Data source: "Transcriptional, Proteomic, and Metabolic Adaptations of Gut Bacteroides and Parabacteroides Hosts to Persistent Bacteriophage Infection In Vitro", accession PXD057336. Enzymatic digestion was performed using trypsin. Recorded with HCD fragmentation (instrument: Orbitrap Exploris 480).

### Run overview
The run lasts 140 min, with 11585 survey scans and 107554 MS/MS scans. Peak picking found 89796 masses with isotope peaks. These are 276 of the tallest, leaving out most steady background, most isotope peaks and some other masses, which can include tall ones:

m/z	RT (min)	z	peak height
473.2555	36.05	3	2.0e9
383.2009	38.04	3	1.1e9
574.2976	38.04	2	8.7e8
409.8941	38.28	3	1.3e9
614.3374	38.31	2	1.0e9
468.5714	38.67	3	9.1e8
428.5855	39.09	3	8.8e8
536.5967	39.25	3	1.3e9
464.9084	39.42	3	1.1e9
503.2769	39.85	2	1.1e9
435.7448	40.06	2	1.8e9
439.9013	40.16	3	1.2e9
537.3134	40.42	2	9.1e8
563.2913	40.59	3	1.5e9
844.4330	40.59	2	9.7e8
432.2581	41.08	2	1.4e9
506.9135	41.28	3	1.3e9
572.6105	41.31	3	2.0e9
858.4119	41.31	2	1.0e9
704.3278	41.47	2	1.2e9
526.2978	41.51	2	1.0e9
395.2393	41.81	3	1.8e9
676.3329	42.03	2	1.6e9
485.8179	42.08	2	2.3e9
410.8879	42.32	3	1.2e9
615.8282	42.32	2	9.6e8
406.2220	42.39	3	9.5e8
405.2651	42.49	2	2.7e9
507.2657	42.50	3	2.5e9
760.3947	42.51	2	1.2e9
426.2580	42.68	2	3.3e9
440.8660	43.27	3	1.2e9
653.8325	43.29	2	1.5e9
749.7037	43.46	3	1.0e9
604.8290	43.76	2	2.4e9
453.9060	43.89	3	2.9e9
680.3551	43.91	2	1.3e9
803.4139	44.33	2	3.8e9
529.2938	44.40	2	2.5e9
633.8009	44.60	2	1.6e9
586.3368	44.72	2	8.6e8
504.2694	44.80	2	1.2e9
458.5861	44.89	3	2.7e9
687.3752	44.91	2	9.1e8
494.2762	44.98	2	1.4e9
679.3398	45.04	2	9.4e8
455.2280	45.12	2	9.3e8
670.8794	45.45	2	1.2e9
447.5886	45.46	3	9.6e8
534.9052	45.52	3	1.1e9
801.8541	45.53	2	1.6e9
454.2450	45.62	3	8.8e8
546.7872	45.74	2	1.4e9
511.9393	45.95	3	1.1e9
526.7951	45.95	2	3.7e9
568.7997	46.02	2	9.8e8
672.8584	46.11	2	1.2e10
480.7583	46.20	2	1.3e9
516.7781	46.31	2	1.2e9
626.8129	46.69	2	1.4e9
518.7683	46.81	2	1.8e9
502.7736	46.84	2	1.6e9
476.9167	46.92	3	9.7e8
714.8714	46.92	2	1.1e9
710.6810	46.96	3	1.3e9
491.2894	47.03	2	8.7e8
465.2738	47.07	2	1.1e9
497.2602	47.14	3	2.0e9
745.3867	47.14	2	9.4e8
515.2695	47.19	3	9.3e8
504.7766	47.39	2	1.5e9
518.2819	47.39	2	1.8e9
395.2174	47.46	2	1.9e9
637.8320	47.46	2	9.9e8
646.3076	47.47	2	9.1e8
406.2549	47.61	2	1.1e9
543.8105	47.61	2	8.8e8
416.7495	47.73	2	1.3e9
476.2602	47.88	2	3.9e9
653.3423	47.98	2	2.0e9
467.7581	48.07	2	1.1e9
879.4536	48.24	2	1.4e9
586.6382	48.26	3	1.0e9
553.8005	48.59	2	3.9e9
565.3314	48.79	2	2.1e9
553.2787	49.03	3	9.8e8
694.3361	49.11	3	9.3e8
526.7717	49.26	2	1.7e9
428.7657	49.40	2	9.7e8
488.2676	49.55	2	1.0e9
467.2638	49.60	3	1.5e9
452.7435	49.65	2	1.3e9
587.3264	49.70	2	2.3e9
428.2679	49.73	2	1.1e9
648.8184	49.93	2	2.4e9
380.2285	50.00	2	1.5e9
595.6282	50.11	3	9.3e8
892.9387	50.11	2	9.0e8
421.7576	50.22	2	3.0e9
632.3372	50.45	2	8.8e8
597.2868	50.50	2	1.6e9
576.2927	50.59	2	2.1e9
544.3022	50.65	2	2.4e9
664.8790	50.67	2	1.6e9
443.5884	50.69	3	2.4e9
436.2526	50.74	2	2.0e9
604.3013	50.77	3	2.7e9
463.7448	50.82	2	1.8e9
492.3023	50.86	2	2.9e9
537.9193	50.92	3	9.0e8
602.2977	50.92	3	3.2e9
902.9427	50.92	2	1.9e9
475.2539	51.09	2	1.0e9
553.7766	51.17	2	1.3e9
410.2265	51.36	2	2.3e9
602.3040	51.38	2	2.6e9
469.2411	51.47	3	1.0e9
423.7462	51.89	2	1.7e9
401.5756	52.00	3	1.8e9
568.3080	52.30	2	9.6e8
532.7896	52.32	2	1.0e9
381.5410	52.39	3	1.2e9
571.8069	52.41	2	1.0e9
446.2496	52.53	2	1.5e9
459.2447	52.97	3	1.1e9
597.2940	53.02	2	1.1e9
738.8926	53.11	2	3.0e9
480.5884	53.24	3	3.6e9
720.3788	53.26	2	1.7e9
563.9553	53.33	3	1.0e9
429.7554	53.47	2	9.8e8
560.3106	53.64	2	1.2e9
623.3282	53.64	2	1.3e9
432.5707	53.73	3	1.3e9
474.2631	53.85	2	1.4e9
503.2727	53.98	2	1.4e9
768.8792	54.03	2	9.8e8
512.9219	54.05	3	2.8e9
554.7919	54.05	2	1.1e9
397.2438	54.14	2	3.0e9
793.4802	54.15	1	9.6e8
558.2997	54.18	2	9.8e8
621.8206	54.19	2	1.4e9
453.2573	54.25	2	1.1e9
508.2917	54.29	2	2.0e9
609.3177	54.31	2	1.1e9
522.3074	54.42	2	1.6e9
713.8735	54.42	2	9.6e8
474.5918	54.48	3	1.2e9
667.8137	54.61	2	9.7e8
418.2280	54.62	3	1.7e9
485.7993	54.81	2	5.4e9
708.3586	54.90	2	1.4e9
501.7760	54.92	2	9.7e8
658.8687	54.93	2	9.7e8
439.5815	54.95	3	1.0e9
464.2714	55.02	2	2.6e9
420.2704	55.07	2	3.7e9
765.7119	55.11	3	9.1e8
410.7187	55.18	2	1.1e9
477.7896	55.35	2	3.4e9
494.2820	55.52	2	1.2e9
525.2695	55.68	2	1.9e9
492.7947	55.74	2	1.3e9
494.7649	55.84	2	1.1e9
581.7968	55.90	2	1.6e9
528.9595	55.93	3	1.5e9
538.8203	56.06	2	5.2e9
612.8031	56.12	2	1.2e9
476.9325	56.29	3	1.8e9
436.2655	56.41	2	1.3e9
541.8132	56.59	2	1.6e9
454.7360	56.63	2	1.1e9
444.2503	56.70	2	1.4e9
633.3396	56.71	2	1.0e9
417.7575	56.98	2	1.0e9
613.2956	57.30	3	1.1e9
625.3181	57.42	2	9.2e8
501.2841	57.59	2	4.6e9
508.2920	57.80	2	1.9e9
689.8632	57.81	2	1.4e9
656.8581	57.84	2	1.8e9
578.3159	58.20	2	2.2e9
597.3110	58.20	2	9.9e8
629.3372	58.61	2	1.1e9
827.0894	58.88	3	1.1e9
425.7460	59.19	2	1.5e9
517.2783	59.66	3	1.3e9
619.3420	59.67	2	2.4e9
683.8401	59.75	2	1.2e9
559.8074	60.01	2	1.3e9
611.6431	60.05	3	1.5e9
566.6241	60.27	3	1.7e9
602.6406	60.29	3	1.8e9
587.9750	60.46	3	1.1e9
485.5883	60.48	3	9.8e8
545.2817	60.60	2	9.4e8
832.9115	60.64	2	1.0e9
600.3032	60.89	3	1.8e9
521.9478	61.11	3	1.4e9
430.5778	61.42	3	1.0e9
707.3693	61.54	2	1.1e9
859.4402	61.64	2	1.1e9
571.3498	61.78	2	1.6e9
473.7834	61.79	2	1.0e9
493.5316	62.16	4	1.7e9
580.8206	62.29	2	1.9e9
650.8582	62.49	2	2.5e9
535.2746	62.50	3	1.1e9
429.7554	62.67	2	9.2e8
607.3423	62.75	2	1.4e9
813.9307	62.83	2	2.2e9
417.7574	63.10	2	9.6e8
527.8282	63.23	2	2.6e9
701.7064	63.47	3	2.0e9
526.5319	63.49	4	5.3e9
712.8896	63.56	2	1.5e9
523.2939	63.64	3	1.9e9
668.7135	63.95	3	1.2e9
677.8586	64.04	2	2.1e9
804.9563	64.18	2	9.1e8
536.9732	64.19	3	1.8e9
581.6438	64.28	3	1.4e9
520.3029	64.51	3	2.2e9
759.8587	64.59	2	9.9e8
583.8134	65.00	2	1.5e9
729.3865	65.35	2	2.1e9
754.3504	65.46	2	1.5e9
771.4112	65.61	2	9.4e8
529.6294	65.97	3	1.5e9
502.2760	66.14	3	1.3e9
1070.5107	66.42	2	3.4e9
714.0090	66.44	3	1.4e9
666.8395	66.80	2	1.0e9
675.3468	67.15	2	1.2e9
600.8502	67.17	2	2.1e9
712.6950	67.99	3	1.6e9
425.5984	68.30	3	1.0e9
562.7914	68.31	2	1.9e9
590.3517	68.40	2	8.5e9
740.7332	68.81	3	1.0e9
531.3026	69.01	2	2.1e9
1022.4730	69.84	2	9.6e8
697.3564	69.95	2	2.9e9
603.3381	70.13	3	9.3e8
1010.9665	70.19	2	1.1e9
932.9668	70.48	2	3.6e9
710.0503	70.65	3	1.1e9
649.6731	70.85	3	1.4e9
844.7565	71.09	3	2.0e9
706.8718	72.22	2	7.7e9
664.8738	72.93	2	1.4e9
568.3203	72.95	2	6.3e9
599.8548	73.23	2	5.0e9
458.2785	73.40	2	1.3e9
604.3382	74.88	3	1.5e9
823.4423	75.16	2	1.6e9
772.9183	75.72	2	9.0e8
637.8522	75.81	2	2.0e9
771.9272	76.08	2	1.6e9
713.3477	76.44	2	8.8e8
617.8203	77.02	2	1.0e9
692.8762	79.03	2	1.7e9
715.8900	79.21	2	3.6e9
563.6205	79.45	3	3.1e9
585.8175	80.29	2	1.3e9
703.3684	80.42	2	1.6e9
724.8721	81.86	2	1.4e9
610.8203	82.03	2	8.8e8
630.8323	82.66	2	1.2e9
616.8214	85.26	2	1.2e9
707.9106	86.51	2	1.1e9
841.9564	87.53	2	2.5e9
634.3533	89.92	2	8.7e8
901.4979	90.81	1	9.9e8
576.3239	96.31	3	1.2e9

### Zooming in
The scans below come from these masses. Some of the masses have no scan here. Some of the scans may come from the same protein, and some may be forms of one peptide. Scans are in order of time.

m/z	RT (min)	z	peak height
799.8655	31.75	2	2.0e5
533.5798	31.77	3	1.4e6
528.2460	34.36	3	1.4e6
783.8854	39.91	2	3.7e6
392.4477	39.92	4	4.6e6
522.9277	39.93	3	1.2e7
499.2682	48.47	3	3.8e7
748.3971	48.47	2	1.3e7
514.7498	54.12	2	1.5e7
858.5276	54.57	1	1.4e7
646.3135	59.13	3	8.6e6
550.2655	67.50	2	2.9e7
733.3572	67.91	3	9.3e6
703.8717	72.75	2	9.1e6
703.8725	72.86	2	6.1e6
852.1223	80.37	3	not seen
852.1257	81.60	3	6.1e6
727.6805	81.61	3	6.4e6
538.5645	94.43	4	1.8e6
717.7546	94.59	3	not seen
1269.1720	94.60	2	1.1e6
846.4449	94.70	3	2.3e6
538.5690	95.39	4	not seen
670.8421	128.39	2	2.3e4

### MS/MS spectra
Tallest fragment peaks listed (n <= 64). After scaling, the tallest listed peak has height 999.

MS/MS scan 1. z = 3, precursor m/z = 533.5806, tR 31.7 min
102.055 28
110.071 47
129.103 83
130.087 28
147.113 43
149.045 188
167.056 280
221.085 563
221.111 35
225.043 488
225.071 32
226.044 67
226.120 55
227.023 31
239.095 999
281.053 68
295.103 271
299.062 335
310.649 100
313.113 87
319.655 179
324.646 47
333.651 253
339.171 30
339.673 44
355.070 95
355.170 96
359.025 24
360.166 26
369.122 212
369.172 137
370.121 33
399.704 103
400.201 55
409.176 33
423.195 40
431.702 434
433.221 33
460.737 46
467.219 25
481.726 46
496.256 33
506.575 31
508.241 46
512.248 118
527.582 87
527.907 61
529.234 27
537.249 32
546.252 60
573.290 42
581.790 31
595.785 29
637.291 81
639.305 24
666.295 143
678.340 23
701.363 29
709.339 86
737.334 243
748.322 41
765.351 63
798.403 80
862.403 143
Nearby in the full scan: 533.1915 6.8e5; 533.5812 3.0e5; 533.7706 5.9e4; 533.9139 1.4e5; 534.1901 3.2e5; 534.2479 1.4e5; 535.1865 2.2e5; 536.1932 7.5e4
Assignments: 147.113 y1 +K; 409.176 y3 +M(ox)D; 508.241 y4 +V; 637.291 y5 +E; 765.351 y6 +Q; 862.403 y7 +P; 431.702 y7^2; 467.219 y8^2 +A; 400.201 b3 +ENR; 529.234 b4 +E; 666.295 b5 +H; 333.651 b5^2; 737.334 b6 +A; 369.172 b6^2; 481.726 b8^2 +PQ; 546.252 b9^2 +E; 595.785 b10^2 +V; 129.103 y1-H2O; 130.087 y1-NH3; 573.290 y5-CH4SO; 748.322 y6-NH3; 798.403 y7-CH4SO; 399.704 y7-CH4SO^2; 423.195 y7-NH3^2; 324.646 b5-H2O^2; 360.166 b6-H2O^2; 537.249 b9-H2O^2; 102.055 a1; 709.339 a6; 512.248 parent-CH4SO^3; 527.582 parent-H2O^3; 527.907 parent-NH3^3; 110.071 imm H
Best hit: ENREHAPQEVM(ox)DK
Reliability: confident

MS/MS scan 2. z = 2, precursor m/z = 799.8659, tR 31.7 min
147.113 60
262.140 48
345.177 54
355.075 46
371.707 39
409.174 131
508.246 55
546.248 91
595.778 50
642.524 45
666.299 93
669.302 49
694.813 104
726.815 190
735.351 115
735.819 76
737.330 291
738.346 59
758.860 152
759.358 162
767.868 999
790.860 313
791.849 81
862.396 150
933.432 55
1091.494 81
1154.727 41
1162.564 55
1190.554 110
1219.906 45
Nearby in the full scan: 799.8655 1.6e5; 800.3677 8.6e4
Same neutral mass as scan 1, at another charge and at about the same time. The peaks in common include scan 1's b5, b6, b9^2, b10^2, y1, y3, y4 and y7.
Assignments: 147.113 y1 +K; 262.140 y2 +D; 409.174 y3 +M(ox); 508.246 y4 +V; 862.396 y7 +PQE; 933.432 y8 +A; 735.351 y12^2; 666.299 b5; 737.330 b6 +A; 1091.494 b9 +PQE; 546.248 b9^2; 1190.554 b10 +V; 595.778 b10^2; 669.302 b11^2 +M(ox); 726.815 b12^2 +D; 345.177 y3-CH4SO; 1162.564 a10; 767.868 parent-CH4SO^2; 790.860 parent-H2O^2
Best hit: ENREHAPQEVM(ox)DK
Reliability: confident

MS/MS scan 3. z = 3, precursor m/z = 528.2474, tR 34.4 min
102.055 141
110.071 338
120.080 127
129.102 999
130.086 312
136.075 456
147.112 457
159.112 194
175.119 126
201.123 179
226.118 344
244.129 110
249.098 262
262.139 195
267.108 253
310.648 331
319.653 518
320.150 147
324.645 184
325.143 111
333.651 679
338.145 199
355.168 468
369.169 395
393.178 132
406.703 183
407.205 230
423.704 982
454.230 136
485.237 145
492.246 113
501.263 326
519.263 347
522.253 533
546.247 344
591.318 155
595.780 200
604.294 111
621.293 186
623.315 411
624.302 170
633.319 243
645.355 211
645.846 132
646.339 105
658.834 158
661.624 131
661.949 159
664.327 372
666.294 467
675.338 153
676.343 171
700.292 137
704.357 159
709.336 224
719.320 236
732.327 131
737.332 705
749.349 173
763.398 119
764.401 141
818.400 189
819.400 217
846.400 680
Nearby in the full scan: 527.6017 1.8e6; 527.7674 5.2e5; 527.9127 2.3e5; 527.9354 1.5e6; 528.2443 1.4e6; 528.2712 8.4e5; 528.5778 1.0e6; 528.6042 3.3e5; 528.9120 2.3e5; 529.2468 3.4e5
Against scan 2, this peptide measures about 16.00 Da lighter. Recurring here: scan 2's b5, b6, b9^2, b10^2, y1 and y2. Moved by the same mass: that scan's y3 to 393.178, y4 to 492.246, y7 to 846.400.
Assignments: 147.112 y1 +K; 262.139 y2 +D; 393.178 y3 +M; 492.246 y4 +V; 621.293 y5 +E; 749.349 y6 +Q; 846.400 y7 +P; 423.704 y7^2; 666.294 b5; 333.651 b5^2; 737.332 b6 +A; 369.169 b6^2; 546.247 b9^2 +PQE; 595.780 b10^2 +V; 129.102 y1-H2O; 130.086 y1-NH3; 244.129 y2-H2O; 732.327 y6-NH3; 324.645 b5-H2O^2; 719.320 b6-H2O; 102.055 a1; 709.336 a6; 226.118 internal PQ; 249.098 internal EH-H2O; 267.108 internal EH; 338.145 internal EHA; 454.230 internal PQEV; 700.292 internal PQEVMD; 110.071 imm H
Best hit: ENREHAPQEVMDK
Reliability: confident
Probable co-eluting peptide: KGDTVYVNAGEDKGK/3 at m/z 527.60, with 501.263 b5; 633.319 y6; 664.327 b6; 704.357 y7; 763.398 b7; 818.400 y8

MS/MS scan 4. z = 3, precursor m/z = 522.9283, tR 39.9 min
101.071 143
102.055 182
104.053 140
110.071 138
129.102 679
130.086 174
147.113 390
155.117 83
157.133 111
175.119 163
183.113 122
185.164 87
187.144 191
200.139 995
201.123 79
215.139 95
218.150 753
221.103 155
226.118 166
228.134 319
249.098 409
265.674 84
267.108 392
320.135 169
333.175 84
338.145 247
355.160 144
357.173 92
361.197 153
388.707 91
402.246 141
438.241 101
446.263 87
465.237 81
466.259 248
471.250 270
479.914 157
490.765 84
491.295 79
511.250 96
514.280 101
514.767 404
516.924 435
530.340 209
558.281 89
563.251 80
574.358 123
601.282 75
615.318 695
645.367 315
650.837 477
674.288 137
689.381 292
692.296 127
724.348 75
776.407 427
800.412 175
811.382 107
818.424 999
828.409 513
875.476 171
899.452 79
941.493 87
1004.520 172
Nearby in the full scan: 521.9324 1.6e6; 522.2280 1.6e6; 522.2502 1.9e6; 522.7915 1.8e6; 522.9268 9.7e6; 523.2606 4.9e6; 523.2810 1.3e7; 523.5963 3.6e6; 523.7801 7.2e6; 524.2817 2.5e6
Assignments: 175.119 y1 +R; 402.246 y3 +VQ; 530.340 y4 +K; 265.674 y4^2; 645.367 y5 +D; 776.407 y6 +M; 388.707 y6^2; 875.476 y7 +V; 438.241 y7^2; 1004.520 y8 +E; 615.318 y10^2 +PQ; 650.837 y11^2 +A; 479.914 y12^3 +H; 267.108 b2 +EH; 338.145 b3 +A; 563.251 b5 +PQ; 692.296 b6 +E; 558.281 y9-NH3^2; 249.098 b2-H2O; 320.135 b3-H2O; 674.288 b6-H2O; 102.055 a1; 516.924 parent-H2O^3; 355.160 internal PQE; 101.071 imm Q; 104.053 imm M; 110.071 imm H
Best hit: EHAPQEVMDKVQR
Reliability: confident
Probable co-eluting peptide: NLEDKLDAK/2 at m/z 523.28, with 147.113 y1; 218.150 y2; 228.134 b2; 333.175 y3; 446.263 y4; 574.358 y5; 689.381 y6; 818.424 y7; 828.409 b7

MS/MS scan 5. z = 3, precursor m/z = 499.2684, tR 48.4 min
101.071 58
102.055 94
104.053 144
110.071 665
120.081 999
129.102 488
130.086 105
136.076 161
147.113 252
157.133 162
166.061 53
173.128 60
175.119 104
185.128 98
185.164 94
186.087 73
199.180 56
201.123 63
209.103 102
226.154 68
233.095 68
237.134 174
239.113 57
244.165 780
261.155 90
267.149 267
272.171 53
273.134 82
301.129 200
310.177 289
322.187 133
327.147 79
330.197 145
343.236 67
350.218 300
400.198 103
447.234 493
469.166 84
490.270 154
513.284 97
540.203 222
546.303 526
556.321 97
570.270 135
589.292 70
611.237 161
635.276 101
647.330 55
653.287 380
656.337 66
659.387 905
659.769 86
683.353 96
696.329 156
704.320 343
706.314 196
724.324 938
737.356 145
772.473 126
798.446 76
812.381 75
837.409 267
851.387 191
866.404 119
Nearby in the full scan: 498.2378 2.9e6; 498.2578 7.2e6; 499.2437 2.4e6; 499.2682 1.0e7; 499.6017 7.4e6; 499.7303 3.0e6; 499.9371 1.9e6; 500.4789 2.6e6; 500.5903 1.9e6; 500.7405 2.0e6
Assignments: 147.113 y1 +K; 310.177 y2 +Y; 447.234 y3 +H; 546.303 y4 +V; 659.387 y5 +L; 330.197 y5^2; 772.473 y6 +I; 656.337 y11^2; 185.128 b2 +IA; 322.187 b3 +H; 653.287 b6 +TDD; 327.147 b6^2; 724.324 b7 +A; 837.409 b8 +I; 129.102 y1-H2O; 130.086 y1-NH3; 647.330 y11-H2O^2; 635.276 b6-H2O; 706.314 b7-H2O; 157.133 a2; 696.329 a7; 209.103 internal AH; 237.134 internal VH; 239.113 internal HT; 273.134 internal HY-CO; 301.129 internal HY; 350.218 internal LVH; 400.198 internal VHY; 469.166 internal HTDD; 513.284 internal LVHY; 110.071 imm H; 136.076 imm Y
Best hit: IAHTDDAILVHYK
Reliability: confident

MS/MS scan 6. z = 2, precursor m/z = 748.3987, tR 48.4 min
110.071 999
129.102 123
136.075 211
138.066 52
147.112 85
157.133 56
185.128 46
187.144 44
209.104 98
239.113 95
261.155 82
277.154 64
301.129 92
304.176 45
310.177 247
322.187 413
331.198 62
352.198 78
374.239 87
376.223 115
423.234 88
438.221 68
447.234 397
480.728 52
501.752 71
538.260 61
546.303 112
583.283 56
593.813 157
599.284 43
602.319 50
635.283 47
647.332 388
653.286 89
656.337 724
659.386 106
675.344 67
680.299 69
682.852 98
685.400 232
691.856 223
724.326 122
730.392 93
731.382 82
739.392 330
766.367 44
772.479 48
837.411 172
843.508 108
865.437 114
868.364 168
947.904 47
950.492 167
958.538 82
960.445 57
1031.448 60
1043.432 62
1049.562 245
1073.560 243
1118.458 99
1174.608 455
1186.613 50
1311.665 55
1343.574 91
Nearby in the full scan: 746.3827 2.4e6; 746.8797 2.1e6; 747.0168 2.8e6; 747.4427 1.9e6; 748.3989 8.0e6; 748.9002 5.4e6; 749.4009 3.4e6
Same neutral mass as scan 5, at another charge and at about the same time. Recurring here: that scan's b7, b8, y1, y2, y3, y4, y5 and y11^2.
Assignments: 147.112 y1 +K; 310.177 y2 +Y; 447.234 y3 +H; 546.303 y4 +V; 659.386 y5 +L; 843.508 y7 +AI; 958.538 y8 +D; 1073.560 y9 +D; 1174.608 y10 +T; 1311.665 y11 +H; 656.337 y11^2; 691.856 y12^2 +A; 185.128 b2 +IA; 322.187 b3 +H; 423.234 b4 +T; 538.260 b5 +D; 653.286 b6 +D; 724.326 b7 +A; 837.411 b8 +I; 950.492 b9 +L; 1049.562 b10 +V; 1186.613 b11 +H; 593.813 b11^2; 675.344 b12^2 +Y; 129.102 y1-H2O; 647.332 y11-H2O^2; 682.852 y12-H2O^2; 304.176 b3-H2O; 635.283 b6-H2O; 157.133 a2; 739.392 parent-H2O^2; 209.104 internal AH; 239.113 internal HT; 301.129 internal HY; 110.071 imm H; 136.075 imm Y
Best hit: IAHTDDAILVHYK
Reliability: confident

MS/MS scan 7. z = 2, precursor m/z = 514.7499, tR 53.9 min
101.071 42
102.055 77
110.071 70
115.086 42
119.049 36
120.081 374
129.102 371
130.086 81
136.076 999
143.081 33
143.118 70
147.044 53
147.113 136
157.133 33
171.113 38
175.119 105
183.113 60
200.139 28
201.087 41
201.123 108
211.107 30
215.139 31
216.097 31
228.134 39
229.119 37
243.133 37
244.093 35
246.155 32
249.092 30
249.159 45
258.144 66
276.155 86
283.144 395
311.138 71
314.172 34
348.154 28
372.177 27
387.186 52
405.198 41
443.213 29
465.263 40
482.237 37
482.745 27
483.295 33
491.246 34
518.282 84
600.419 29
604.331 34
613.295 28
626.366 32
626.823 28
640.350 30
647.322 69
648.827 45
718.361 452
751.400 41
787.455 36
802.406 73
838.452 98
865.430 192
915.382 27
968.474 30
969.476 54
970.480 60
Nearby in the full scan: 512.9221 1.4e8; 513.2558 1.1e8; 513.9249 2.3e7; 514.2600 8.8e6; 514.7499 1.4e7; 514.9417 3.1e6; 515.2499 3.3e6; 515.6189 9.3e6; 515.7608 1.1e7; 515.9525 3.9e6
Assignments: 147.113 y1 +K; 276.155 y2 +E; 405.198 y3 +E; 518.282 y4 +L; 647.322 y5 +E; 718.361 y6 +A; 865.430 y7 +F; 311.138 b2 +YF; 129.102 y1-H2O; 130.086 y1-NH3; 258.144 y2-H2O; 387.186 y3-H2O; 283.144 a2; 201.087 internal AE; 215.139 internal EL-CO; 243.133 internal EL; 314.172 internal AEL; 348.154 internal FAE; 372.177 internal ELE; 443.213 internal AELE; 102.055 imm E; 120.081 imm F; 136.076 imm Y
Best hit: YFAELEEK
Reliability: confident

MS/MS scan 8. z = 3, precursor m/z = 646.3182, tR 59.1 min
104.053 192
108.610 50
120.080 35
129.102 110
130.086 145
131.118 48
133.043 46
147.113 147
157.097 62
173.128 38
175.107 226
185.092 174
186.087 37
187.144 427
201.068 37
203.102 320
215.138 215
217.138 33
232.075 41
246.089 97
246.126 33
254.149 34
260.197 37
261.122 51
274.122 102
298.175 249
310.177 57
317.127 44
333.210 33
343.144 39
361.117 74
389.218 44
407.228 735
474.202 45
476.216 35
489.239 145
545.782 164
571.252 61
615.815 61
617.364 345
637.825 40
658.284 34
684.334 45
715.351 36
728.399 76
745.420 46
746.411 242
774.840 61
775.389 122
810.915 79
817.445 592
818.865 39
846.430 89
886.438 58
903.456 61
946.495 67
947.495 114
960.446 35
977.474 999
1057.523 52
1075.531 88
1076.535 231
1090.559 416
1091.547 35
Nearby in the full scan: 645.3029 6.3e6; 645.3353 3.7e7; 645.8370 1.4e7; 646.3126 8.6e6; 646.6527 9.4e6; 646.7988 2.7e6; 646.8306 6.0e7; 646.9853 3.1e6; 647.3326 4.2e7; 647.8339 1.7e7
Assignments: 147.113 y1 +K; 775.389 y13^2; 810.915 y14^2 +A; 846.430 y15^2 +A; 903.456 y16^2 +N; 246.089 b2 +MN; 317.127 b3 +A; 129.102 y1-H2O; 130.086 y1-NH3; 1075.531 y9-NH3; 571.252 b6-NH3; 104.053 imm M; 120.080 imm F
Best hit: MNAASIEQGKQFLEENK
Reliability: fairly confident
Probable co-eluting peptide: TTIC(cam)AEPIPYK/2 at m/z 646.83, with 203.102 b2; 310.177 y2; 407.228 y3; 476.216 b4; 617.364 y5; 746.411 y6; 817.445 y7; 977.474 y8; 1090.559 y9

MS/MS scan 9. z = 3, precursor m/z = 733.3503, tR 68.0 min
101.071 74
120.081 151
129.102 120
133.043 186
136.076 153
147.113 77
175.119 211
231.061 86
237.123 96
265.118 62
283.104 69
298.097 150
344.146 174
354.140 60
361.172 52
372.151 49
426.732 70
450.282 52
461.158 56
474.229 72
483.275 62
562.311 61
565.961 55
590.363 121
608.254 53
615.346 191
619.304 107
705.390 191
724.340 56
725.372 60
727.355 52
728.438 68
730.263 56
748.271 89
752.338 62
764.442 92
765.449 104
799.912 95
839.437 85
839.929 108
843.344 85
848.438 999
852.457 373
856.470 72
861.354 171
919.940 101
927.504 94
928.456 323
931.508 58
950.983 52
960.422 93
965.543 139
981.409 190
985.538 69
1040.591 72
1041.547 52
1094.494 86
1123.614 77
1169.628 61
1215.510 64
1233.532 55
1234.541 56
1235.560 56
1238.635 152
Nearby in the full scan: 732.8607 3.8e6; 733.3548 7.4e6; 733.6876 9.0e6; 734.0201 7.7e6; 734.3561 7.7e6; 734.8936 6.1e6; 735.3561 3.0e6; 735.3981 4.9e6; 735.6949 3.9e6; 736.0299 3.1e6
Assignments: 175.119 y1 +R; 590.363 y5; 705.390 y6 +D; 852.457 y7 +F; 426.732 y7^2; 965.543 y8 +L; 483.275 y8^2; 1123.614 y10 +GT; 562.311 y10^2; 1238.635 y11 +D; 950.983 y17^2; 298.097 b2 +C(cam)H; 461.158 b3 +Y; 748.271 b6 +EGT; 861.354 b7 +L; 960.422 b8 +V; 1233.532 b11 +DGT; 730.263 b6-H2O; 843.344 b7-H2O; 1215.510 b11-H2O; 608.254 b11-H2O^2; 133.043 a1; 727.355 parent-H2O^3; 120.081 imm F; 136.076 imm Y; 1234.541 b11 M+1
Best hit: C(cam)HYEGTLVDGTLFDSSIKR
Reliability: fairly confident
Probable co-eluting peptide: EGNAINDFMSPDR/2 at m/z 733.32, with 372.151 b4; 474.229 y4; 752.338 y6; 981.409 y8; 1094.494 y9

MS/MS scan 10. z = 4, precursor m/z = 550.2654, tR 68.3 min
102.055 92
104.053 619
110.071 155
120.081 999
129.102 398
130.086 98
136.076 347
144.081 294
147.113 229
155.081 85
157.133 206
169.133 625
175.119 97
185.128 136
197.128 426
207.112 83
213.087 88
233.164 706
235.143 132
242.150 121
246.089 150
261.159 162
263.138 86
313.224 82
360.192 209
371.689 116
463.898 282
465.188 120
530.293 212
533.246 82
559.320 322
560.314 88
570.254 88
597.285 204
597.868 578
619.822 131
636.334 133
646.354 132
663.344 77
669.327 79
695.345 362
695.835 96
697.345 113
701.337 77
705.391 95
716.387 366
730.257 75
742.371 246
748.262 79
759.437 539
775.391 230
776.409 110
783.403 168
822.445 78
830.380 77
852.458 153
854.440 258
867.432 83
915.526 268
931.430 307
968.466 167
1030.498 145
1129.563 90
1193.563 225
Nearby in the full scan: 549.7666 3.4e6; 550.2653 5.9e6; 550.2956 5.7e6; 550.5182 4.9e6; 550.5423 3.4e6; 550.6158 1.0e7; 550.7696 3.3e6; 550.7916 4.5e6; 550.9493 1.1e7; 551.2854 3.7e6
The same neutral mass as scan 9, in a different charge state and at about the same time. Shared peaks include that scan's b6, y1, y6 and y7.
Assignments: 175.119 y1 +R; 705.391 y6; 852.458 y7 +F; 619.822 y11^2; 748.262 b6; 730.257 b6-H2O; 102.055 imm E; 110.071 imm H; 120.081 imm F; 136.076 imm Y
Best hit: C(cam)HYEGTLVDGTLFDSSIKR
Reliability: fairly confident
Probable co-eluting peptide: FIPVYVTENM(ox)VGHK/3 at m/z 550.62, with 147.113 y1; 261.159 b2; 701.337 y6; 830.380 y7; 931.430 y8; 1030.498 y9; 1193.563 y10

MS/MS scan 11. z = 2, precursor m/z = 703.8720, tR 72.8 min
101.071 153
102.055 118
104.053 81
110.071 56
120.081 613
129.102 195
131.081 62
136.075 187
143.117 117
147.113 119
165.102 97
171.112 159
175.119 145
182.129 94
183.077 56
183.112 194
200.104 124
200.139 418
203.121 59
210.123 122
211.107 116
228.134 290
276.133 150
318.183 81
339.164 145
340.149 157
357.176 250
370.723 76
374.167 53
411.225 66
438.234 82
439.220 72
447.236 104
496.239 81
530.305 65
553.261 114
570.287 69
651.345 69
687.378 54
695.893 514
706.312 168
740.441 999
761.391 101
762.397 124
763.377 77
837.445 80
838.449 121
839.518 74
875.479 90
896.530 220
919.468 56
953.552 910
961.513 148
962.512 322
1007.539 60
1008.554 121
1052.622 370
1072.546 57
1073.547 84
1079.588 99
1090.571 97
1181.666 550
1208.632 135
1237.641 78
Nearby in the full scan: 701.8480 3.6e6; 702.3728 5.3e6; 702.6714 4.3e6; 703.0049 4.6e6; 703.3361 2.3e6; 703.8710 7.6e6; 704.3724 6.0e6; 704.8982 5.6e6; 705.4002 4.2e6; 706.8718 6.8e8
Assignments: 147.113 y1 +K; 447.236 y3 +NW; 761.391 y6 +NTV; 961.513 y8 +SI; 171.112 b2 +VA; 318.183 b3 +F; 129.102 y1-H2O; 1072.546 y9-NH3; 143.117 a2; 101.071 imm Q; 120.081 imm F
Best hit: VAFQSINTVNWK
Reliability: fairly confident

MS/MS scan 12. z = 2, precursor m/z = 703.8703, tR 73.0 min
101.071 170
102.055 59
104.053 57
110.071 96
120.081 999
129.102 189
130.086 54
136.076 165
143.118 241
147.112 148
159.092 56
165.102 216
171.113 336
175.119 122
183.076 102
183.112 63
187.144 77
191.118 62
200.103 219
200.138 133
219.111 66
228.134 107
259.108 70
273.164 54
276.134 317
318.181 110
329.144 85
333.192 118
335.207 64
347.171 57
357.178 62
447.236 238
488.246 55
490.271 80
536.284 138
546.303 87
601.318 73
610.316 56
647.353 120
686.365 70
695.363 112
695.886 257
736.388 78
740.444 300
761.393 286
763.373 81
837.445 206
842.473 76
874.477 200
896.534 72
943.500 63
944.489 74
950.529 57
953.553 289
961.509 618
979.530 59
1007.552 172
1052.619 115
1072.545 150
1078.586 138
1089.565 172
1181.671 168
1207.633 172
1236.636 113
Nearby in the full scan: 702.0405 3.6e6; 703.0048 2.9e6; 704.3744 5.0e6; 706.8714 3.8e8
The same precursor as scan 11 and at about the same time. Shared peaks include that scan's b2, b3, y1, y3, y6 and y8.
Assignments: 147.112 y1 +K; 333.192 y2 +W; 447.236 y3 +N; 546.303 y4 +V; 647.353 y5 +T; 761.393 y6 +N; 874.477 y7 +I; 961.509 y8 +S; 1089.565 y9 +Q; 1236.636 y10 +F; 171.113 b2 +VA; 318.181 b3 +F; 129.102 y1-H2O; 130.086 y1-NH3; 944.489 y8-NH3; 1072.545 y9-NH3; 536.284 y9-H2O^2; 143.118 a2; 695.363 parent-NH3^2; 191.118 internal AF-CO; 200.138 internal IN-CO; 219.111 internal AF; 228.134 internal IN; 276.134 internal FQ; 347.171 internal AFQ; 101.071 imm Q; 120.081 imm F; 159.092 imm W
Best hit: VAFQSINTVNWK
Reliability: fairly confident

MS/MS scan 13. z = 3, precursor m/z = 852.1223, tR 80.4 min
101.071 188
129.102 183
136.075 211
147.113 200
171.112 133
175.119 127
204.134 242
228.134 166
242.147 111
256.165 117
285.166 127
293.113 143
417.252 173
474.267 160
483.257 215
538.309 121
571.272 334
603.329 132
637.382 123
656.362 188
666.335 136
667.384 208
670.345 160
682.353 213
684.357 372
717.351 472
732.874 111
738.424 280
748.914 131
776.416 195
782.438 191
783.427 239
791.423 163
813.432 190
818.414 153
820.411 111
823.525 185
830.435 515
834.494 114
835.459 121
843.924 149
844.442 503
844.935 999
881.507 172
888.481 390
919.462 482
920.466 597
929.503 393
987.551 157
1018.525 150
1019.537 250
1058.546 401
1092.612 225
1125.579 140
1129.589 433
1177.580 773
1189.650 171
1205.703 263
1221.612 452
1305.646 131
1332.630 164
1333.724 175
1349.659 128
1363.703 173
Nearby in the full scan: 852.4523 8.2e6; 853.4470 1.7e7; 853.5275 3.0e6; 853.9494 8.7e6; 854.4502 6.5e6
Assignments: 147.113 y1 +K; 204.134 y2 +G; 474.267 y5 +GNV; 717.351 y7 +NE; 830.435 y8 +I; 929.503 y9 +V; 1058.546 y10 +E; 1221.612 y11 +Y; 1349.659 y12 +Q; 285.166 b2 +QR; 538.309 b5 +PGV; 637.382 b6 +V; 738.424 b7 +T; 1092.612 b11; 1205.703 b12 +L; 667.384 b13^2 +Q; 748.914 b14^2 +Y; 813.432 b15^2 +E; 129.102 y1-H2O; 1332.630 y12-NH3; 666.335 y12-H2O^2; 843.924 y16-NH3^2; 101.071 a1; 256.165 internal GVV; 483.257 internal PSGLQ; 136.075 imm Y
Best hit: QRPGVVTLPSGLQYEVINEGNVGK
Reliability: confident

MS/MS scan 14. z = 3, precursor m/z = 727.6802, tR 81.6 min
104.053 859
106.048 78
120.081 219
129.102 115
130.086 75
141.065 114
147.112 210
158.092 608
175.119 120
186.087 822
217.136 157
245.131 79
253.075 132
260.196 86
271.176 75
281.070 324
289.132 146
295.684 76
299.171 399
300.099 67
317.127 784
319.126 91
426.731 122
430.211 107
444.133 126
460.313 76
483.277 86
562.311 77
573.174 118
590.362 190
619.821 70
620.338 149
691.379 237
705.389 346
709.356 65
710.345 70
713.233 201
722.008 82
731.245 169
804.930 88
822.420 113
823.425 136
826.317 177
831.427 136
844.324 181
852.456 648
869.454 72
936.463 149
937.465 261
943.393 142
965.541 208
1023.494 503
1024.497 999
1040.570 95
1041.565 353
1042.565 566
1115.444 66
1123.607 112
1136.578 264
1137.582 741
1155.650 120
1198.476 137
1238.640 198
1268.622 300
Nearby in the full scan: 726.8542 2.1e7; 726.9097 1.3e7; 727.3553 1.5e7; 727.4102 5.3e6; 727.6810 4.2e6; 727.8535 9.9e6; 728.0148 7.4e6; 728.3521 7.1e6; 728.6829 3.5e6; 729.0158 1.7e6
Against scan 9, the neutral mass is about 17.01 Da lighter. The peaks in common include that scan's y6, y7, y7^2, y8, y8^2, y10, y10^2 and y11. Shifted by that mass: scan 9's b6 to 731.245, b7 to 844.324, b8 to 943.393.
Assignments: 175.119 y1 +R; 590.362 y5; 295.684 y5^2; 705.389 y6 +D; 852.456 y7 +F; 426.731 y7^2; 965.541 y8 +L; 483.277 y8^2; 1123.607 y10 +GT; 562.311 y10^2; 1238.640 y11 +D; 619.821 y11^2; 804.930 y15^2; 869.454 y16^2 +E; 281.070 b2 +C(pyrocam)H; 444.133 b3 +Y; 573.174 b4 +E; 731.245 b6 +GT; 844.324 b7 +L; 943.393 b8 +V; 1115.444 b10 +DG; 158.092 y1-NH3; 713.233 b6-H2O; 826.317 b7-H2O; 1198.476 b11-H2O; 253.075 a2; 722.008 parent-NH3^3; 120.081 imm F
Best hit: C(pyrocam)HYEGTLVDGTLFDSSIKR
Reliability: leaning

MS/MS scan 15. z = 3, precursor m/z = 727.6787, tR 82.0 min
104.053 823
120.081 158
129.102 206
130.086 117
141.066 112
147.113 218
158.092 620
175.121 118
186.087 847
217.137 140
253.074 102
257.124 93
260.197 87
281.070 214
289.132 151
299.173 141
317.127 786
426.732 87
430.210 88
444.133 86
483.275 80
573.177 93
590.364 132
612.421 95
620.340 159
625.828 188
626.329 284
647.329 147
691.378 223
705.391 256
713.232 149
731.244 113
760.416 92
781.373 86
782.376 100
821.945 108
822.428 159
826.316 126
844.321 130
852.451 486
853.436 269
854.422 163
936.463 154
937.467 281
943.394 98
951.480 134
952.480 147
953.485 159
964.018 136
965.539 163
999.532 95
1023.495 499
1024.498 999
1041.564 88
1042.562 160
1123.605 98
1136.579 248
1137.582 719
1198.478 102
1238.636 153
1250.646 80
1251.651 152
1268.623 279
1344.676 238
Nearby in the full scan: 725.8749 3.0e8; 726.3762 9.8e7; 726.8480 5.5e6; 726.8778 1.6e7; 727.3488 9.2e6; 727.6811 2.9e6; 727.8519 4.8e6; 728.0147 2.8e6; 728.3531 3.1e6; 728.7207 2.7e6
Relative to scan 9, this peptide measures about 17.01 Da lighter. Recurring here: that scan's y5, y6, y7, y7^2, y8, y8^2, y10 and y11. Shifted by that mass: that scan's b3 to 444.133, b6 to 731.244, b7 to 844.321, b8 to 943.394.
Assignments: 175.121 y1 +R; 590.364 y5; 705.391 y6 +D; 852.451 y7 +F; 426.732 y7^2; 965.539 y8 +L; 483.275 y8^2; 1123.605 y10 +GT; 1238.636 y11 +D; 281.070 b2 +C(pyrocam)H; 444.133 b3 +Y; 573.177 b4 +E; 731.244 b6 +GT; 844.321 b7 +L; 943.394 b8 +V; 158.092 y1-NH3; 713.232 b6-H2O; 826.316 b7-H2O; 1198.478 b11-H2O; 253.074 a2; 120.081 imm F
Best hit: C(pyrocam)HYEGTLVDGTLFDSSIKR
Reliability: leaning

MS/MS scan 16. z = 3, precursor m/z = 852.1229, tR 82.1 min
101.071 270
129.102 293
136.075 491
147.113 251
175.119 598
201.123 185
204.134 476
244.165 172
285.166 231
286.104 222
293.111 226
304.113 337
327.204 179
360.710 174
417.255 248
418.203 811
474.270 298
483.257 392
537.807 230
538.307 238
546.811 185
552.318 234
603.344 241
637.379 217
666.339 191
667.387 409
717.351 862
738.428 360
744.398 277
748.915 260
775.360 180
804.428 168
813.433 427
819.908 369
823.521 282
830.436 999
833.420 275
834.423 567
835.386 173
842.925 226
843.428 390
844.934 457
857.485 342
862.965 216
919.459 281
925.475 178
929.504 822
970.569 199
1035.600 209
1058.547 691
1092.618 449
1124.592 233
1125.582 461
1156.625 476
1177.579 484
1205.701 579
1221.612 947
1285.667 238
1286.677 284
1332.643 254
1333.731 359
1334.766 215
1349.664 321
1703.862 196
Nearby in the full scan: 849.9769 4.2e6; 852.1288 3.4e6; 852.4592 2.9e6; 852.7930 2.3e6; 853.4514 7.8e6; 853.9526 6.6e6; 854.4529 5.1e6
The same precursor as scan 13, but 2 min later. Shared peaks include that scan's y2, y5, y7, y8, y9, y10, y11 and y12.
Assignments: 147.113 y1 +K; 204.134 y2 +G; 474.270 y5 +GNV; 717.351 y7 +NE; 830.436 y8 +I; 929.504 y9 +V; 1058.547 y10 +E; 1221.612 y11 +Y; 1349.664 y12 +Q; 1703.862 y16; 285.166 b2 +QR; 538.307 b5 +PGV; 637.379 b6 +V; 738.428 b7 +T; 1035.600 b10 +LPS; 1092.618 b11 +G; 546.811 b11^2; 1205.701 b12 +L; 667.387 b13^2 +Q; 748.915 b14^2 +Y; 813.433 b15^2 +E; 862.965 b16^2 +V; 129.102 y1-H2O; 1332.643 y12-NH3; 666.339 y12-H2O^2; 843.428 y16-H2O^2; 360.710 b7-H2O^2; 417.255 b8-H2O^2; 537.807 b11-H2O^2; 804.428 b15-H2O^2; 101.071 a1; 201.123 internal VT; 293.111 internal YE; 327.204 internal VIN; 483.257 internal PSGLQ; 136.075 imm Y
Best hit: QRPGVVTLPSGLQYEVINEGNVGK
Reliability: confident

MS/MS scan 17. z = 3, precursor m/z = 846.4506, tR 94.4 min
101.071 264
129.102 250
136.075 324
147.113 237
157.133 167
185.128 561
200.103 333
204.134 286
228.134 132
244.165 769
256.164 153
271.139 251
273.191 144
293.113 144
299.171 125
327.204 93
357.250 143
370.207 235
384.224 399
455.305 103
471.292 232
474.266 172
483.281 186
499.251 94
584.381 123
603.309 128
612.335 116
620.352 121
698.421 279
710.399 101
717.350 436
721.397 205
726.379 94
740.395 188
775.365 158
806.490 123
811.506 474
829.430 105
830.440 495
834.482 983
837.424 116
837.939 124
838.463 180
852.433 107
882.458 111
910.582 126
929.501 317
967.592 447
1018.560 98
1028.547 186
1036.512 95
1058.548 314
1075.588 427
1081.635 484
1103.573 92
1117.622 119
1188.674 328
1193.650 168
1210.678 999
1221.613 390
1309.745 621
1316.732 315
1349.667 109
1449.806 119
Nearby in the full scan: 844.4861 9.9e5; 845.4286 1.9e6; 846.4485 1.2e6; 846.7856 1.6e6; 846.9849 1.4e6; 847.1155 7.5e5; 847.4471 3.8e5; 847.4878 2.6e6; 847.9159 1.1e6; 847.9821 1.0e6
Relative to scan 13, the neutral mass is about 17.02 Da lighter. Shared peaks include scan 13's y2, y5, y7, y8, y9, y10, y11 and y12. Shifted by that mass, divided by the ion's charge: scan 13's b6 to 620.352, b7 to 721.397, b11 to 1075.588, b12 to 1188.674, b14^2 to 740.395.
Assignments: 147.113 y1 +K; 204.134 y2 +G; 474.266 y5 +GNV; 603.309 y6 +E; 717.350 y7 +N; 830.440 y8 +I; 929.501 y9 +V; 1058.548 y10 +E; 1221.613 y11 +Y; 1349.667 y12 +Q; 852.433 y16^2; 620.352 b6; 721.397 b7 +T; 834.482 b8 +L; 1018.560 b10 +PS; 1075.588 b11 +G; 1188.674 b12 +L; 1316.732 b13 +Q; 740.395 b14^2 +Y; 129.102 y1-H2O; 806.490 a8; 271.139 internal GNV; 299.171 internal GLQ; 327.204 internal VIN; 101.071 imm Q; 136.075 imm Y
Best hit: (pyro)-QRPGVVTLPSGLQYEVINEGNVGK
Reliability: confident
Probable co-eluting peptide: IAAQVENGVLNINLPK/2 at m/z 846.99, with 185.128 b2; 244.165 y2; 256.164 b3; 357.250 y3; 384.224 b4; 471.292 y4; 612.335 b6; 698.421 y6; 726.379 b7; 811.506 y7; 967.592 y9; 1081.635 y10; 1210.678 y11; 1309.745 y12; 1449.806 b14

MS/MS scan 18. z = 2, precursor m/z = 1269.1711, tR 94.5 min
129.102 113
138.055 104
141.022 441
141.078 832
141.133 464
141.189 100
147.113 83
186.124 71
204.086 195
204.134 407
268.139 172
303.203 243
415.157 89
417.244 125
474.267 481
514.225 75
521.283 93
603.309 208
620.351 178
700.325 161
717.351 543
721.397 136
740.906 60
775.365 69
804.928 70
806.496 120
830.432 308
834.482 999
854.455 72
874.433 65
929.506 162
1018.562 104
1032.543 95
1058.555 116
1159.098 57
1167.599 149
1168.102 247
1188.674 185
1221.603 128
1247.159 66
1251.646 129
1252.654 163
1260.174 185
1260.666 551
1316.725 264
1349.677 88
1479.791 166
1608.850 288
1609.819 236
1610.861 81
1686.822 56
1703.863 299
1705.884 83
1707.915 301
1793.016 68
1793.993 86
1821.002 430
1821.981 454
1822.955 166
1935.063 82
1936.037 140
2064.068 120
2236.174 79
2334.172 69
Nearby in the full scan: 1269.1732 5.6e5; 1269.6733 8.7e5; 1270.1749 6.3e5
Same neutral mass as scan 17, in a different charge state and at about the same time. The peaks in common include scan 17's y5, y6, y7, y8, y9, y10, y11 and y12.
Assignments: 147.113 y1 +K; 204.134 y2 +G; 303.203 y3 +V; 417.244 y4 +N; 474.267 y5 +G; 603.309 y6 +E; 717.351 y7 +N; 830.432 y8 +I; 929.506 y9 +V; 1058.555 y10 +E; 1221.603 y11 +Y; 1349.677 y12 +Q; 1703.863 y16; 268.139 b2 +(pyro)-QR; 521.283 b5 +PGV; 620.351 b6 +V; 721.397 b7 +T; 834.482 b8 +L; 1018.562 b10 +PS; 1188.674 b12 +GL; 1316.725 b13 +Q; 1479.791 b14 +Y; 1608.850 b15 +E; 804.928 b15^2; 1707.915 b16 +V; 854.455 b16^2; 1821.002 b17 +I; 1935.063 b18 +N; 2064.068 b19 +E; 1032.543 b19^2; 2334.172 b22 +GNV; 1167.599 b22^2; 129.102 y1-H2O; 186.124 y2-H2O; 700.325 y7-NH3; 1686.822 y16-NH3; 1159.098 b22-NH3^2; 1260.174 parent-H2O^2; 1260.666 parent-NH3^2; 415.157 internal NEGN; 1168.102 b22^2 M+1
Best hit: (pyro)-QRPGVVTLPSGLQYEVINEGNVGK
Reliability: confident

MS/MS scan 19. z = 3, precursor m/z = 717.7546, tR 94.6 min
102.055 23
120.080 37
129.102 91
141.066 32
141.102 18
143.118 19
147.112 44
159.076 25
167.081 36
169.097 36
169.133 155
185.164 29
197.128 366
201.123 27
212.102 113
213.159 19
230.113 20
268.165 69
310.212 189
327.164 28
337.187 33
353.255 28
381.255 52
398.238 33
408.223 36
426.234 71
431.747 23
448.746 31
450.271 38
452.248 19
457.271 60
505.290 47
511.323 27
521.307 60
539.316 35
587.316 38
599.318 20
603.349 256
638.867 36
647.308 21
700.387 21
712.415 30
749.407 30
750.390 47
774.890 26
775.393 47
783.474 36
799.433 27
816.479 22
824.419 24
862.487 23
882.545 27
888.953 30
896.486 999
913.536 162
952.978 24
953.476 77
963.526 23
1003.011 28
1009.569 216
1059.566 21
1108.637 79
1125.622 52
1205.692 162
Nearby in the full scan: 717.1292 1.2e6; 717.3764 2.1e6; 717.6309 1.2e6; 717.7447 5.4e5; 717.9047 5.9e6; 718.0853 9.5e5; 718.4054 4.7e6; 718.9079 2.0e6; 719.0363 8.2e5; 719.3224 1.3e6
Assignments: 147.112 y1 +K; 816.479 y7; 913.536 y8 +P; 457.271 y8^2; 862.487 y16^2; 783.474 b8; 882.545 b9 +V; 1125.622 b11 +EN; 129.102 y1-H2O; 505.290 y9-NH3^2; 102.055 imm E
Best hit: KVSLANVAVENIPALLDKEK
Reliability: fairly confident
Probable co-eluting peptide: ASAPVIPSLFAAYK/2 at m/z 717.90, with 159.076 b2; 230.113 b3; 327.164 b4; 426.234 b5; 452.248 y4; 539.316 b6; 599.318 y5; 799.433 y7; 896.486 y8; 1009.569 y9; 1108.637 y10; 1205.692 y11

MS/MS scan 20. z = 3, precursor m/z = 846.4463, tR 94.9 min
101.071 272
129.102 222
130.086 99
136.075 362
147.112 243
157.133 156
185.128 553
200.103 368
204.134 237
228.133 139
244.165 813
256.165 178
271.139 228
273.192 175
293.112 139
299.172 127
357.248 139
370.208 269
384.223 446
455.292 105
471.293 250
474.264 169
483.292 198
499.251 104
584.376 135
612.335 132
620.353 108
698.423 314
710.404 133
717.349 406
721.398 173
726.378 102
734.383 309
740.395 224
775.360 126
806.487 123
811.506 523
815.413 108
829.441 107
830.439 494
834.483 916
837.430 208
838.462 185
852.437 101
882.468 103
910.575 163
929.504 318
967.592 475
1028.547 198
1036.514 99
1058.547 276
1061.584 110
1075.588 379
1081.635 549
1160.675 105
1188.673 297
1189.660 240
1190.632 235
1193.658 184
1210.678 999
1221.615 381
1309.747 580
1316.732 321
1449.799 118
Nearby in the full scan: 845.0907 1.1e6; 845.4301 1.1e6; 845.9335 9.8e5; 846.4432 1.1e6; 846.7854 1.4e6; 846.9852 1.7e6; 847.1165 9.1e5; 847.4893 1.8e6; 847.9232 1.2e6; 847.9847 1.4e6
Same neutral mass as scan 18, in a different charge state and at about the same time. The peaks in common include that scan's y1, y2, y5, y7, y8, y9, y10 and y11.
Assignments: 147.112 y1 +K; 204.134 y2 +G; 474.264 y5 +GNV; 717.349 y7 +NE; 830.439 y8 +I; 929.504 y9 +V; 1058.547 y10 +E; 1221.615 y11 +Y; 852.437 y16^2; 620.353 b6; 721.398 b7 +T; 834.483 b8 +L; 1075.588 b11 +PSG; 1188.673 b12 +L; 1316.732 b13 +Q; 740.395 b14^2 +Y; 129.102 y1-H2O; 130.086 y1-NH3; 806.487 a8; 1160.675 a12; 271.139 internal GNV; 299.172 internal GLQ; 101.071 imm Q; 136.075 imm Y
Best hit: (pyro)-QRPGVVTLPSGLQYEVINEGNVGK
Reliability: confident
Probable co-eluting peptide: IAAQVENGVLNINLPK/2 at m/z 846.98, with 185.128 b2; 244.165 y2; 256.165 b3; 357.248 y3; 384.223 b4; 471.293 y4; 483.292 b5; 584.376 y5; 612.335 b6; 698.423 y6; 726.378 b7; 811.506 y7; 882.468 b9; 910.575 y8; 967.592 y9; 1081.635 y10; 1210.678 y11; 1309.747 y12; 1449.799 b14

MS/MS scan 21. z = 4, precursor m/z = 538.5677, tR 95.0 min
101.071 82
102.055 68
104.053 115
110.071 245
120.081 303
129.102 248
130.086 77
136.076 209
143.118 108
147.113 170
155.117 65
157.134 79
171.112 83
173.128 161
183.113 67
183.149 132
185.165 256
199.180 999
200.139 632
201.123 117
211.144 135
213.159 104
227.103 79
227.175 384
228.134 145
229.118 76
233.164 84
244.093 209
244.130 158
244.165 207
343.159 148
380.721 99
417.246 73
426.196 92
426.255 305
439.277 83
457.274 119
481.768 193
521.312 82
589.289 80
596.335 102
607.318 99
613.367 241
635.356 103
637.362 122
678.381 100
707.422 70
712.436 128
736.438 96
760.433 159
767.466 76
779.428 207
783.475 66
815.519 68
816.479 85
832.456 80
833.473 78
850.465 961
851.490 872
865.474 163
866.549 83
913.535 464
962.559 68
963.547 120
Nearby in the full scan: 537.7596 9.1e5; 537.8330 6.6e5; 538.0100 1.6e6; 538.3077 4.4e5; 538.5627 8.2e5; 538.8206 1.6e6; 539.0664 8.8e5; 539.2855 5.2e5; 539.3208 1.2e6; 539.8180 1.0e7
Same neutral mass as scan 19, in a different charge state and at about the same time. Recurring here: scan 19's b8, y1, y7, y8 and y8^2.
Assignments: 147.113 y1 +K; 816.479 y7; 913.535 y8 +P; 457.274 y8^2; 635.356 y11^2 +ENI; 613.367 b6; 712.436 b7 +V; 783.475 b8 +A; 129.102 y1-H2O; 130.086 y1-NH3; 211.144 b2-NH3; 596.335 b6-NH3; 102.055 imm E
Best hit: KVSLANVAVENIPALLDKEK
Reliability: fairly confident

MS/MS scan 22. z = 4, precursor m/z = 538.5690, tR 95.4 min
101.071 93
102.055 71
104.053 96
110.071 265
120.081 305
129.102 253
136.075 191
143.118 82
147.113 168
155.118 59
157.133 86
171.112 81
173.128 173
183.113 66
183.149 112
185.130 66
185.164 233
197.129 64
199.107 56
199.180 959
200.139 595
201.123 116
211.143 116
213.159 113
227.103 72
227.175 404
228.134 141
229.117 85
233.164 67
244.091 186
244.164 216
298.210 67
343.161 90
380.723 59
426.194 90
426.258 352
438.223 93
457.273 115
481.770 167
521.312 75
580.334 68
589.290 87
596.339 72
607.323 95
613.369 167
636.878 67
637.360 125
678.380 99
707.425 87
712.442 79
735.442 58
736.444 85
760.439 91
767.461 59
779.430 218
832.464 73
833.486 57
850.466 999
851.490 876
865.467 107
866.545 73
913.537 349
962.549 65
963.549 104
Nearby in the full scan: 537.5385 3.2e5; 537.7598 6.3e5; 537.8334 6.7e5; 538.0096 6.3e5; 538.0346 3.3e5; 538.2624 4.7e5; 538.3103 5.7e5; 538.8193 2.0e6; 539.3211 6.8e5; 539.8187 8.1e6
Same neutral mass as scan 19, in a different charge state. Shared peaks include that scan's y1, y8 and y8^2.
Assignments: 147.113 y1 +K; 913.537 y8; 457.273 y8^2; 962.549 y18^2; 613.369 b6; 712.442 b7 +V; 760.439 b15^2; 129.102 y1-H2O; 211.143 b2-NH3; 596.339 b6-NH3; 102.055 imm E
Best hit: KVSLANVAVENIPALLDKEK
Reliability: fairly confident

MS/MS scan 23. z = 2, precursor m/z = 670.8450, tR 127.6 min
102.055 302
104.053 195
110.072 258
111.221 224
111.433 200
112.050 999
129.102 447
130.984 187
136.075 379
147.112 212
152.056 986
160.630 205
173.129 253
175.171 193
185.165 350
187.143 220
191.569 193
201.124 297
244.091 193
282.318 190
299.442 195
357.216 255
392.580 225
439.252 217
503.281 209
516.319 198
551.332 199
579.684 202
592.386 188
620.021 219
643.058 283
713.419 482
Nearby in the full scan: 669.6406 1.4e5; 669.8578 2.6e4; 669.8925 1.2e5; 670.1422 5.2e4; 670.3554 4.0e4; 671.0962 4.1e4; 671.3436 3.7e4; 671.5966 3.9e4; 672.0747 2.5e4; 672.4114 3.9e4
Assignments: no ion series assigned
Best hit: no reliable match

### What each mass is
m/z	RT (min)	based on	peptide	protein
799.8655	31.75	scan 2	ENREHAPQEVM(ox)DK	Carbohydrate-binding domain-containing protein (A0A6N2X0G1)
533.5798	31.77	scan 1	ENREHAPQEVM(ox)DK	Carbohydrate-binding domain-containing protein (A0A6N2X0G1)
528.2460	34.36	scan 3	ENREHAPQEVMDK	Carbohydrate-binding domain-containing protein (A0A6N2X0G1)
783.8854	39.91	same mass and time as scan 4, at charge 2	EHAPQEVMDKVQR	Carbohydrate-binding domain-containing protein (A0A6N2X0G1)
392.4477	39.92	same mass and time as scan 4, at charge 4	EHAPQEVMDKVQR	Carbohydrate-binding domain-containing protein (A0A6N2X0G1)
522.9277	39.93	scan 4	EHAPQEVMDKVQR	Carbohydrate-binding domain-containing protein (A0A6N2X0G1)
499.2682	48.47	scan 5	IAHTDDAILVHYK	Carbohydrate-binding domain-containing protein (A0A6N2X0G1)
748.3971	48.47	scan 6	IAHTDDAILVHYK	Carbohydrate-binding domain-containing protein (A0A6N2X0G1)
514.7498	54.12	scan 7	YFAELEEK	Peptidyl-prolyl cis-trans isomerase (A0A3E4L2L3)
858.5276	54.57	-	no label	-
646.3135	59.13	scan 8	MNAASIEQGKQFLEENK	Peptidyl-prolyl cis-trans isomerase (A0A3E4L2L3)
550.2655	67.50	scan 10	C(cam)HYEGTLVDGTLFDSSIKR	Peptidyl-prolyl cis-trans isomerase (A0A3E4L2L3)
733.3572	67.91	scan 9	C(cam)HYEGTLVDGTLFDSSIKR	Peptidyl-prolyl cis-trans isomerase (A0A3E4L2L3)
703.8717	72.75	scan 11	VAFQSINTVNWK	Carbohydrate-binding domain-containing protein (A0A6N2X0G1)
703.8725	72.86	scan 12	VAFQSINTVNWK	Carbohydrate-binding domain-containing protein (A0A6N2X0G1)
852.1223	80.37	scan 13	QRPGVVTLPSGLQYEVINEGNVGK	Peptidyl-prolyl cis-trans isomerase (A0A3E4L2L3)
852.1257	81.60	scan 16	QRPGVVTLPSGLQYEVINEGNVGK	Peptidyl-prolyl cis-trans isomerase (A0A3E4L2L3)
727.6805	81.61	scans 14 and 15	C(pyrocam)HYEGTLVDGTLFDSSIKR (uncertain)	Peptidyl-prolyl cis-trans isomerase (A0A3E4L2L3), if the peptide is right
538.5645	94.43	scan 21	KVSLANVAVENIPALLDKEK	Carbohydrate-binding domain-containing protein (A0A6N2X0G1)
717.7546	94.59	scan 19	KVSLANVAVENIPALLDKEK	Carbohydrate-binding domain-containing protein (A0A6N2X0G1)
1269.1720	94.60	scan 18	(pyro)-QRPGVVTLPSGLQYEVINEGNVGK	Peptidyl-prolyl cis-trans isomerase (A0A3E4L2L3)
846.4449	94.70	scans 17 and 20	(pyro)-QRPGVVTLPSGLQYEVINEGNVGK	Peptidyl-prolyl cis-trans isomerase (A0A3E4L2L3)
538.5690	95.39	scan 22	KVSLANVAVENIPALLDKEK	Carbohydrate-binding domain-containing protein (A0A6N2X0G1)
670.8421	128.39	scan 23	no label	-

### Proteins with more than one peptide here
- Scans 1, 2, 3, 4, 5, 6, 11, 12, 19, 21 and 22: 5 peptides of Carbohydrate-binding domain-containing protein (BILFYP9_04041, A0A6N2X0G1, Bacteroides intestinalis). These scans cover residues 43-74, 86-98 and 153-168 of its 251 residues.
- Scans 7, 8, 9, 10, 13, 16, 17, 18 and 20: 4 peptides of Peptidyl-prolyl cis-trans isomerase (DWZ32_02970, A0A3E4L2L3, Bacteroides intestinalis). These scans cover residues 56-104 and 114-132 of its 198 residues. Scans 14 and 15 may belong here too.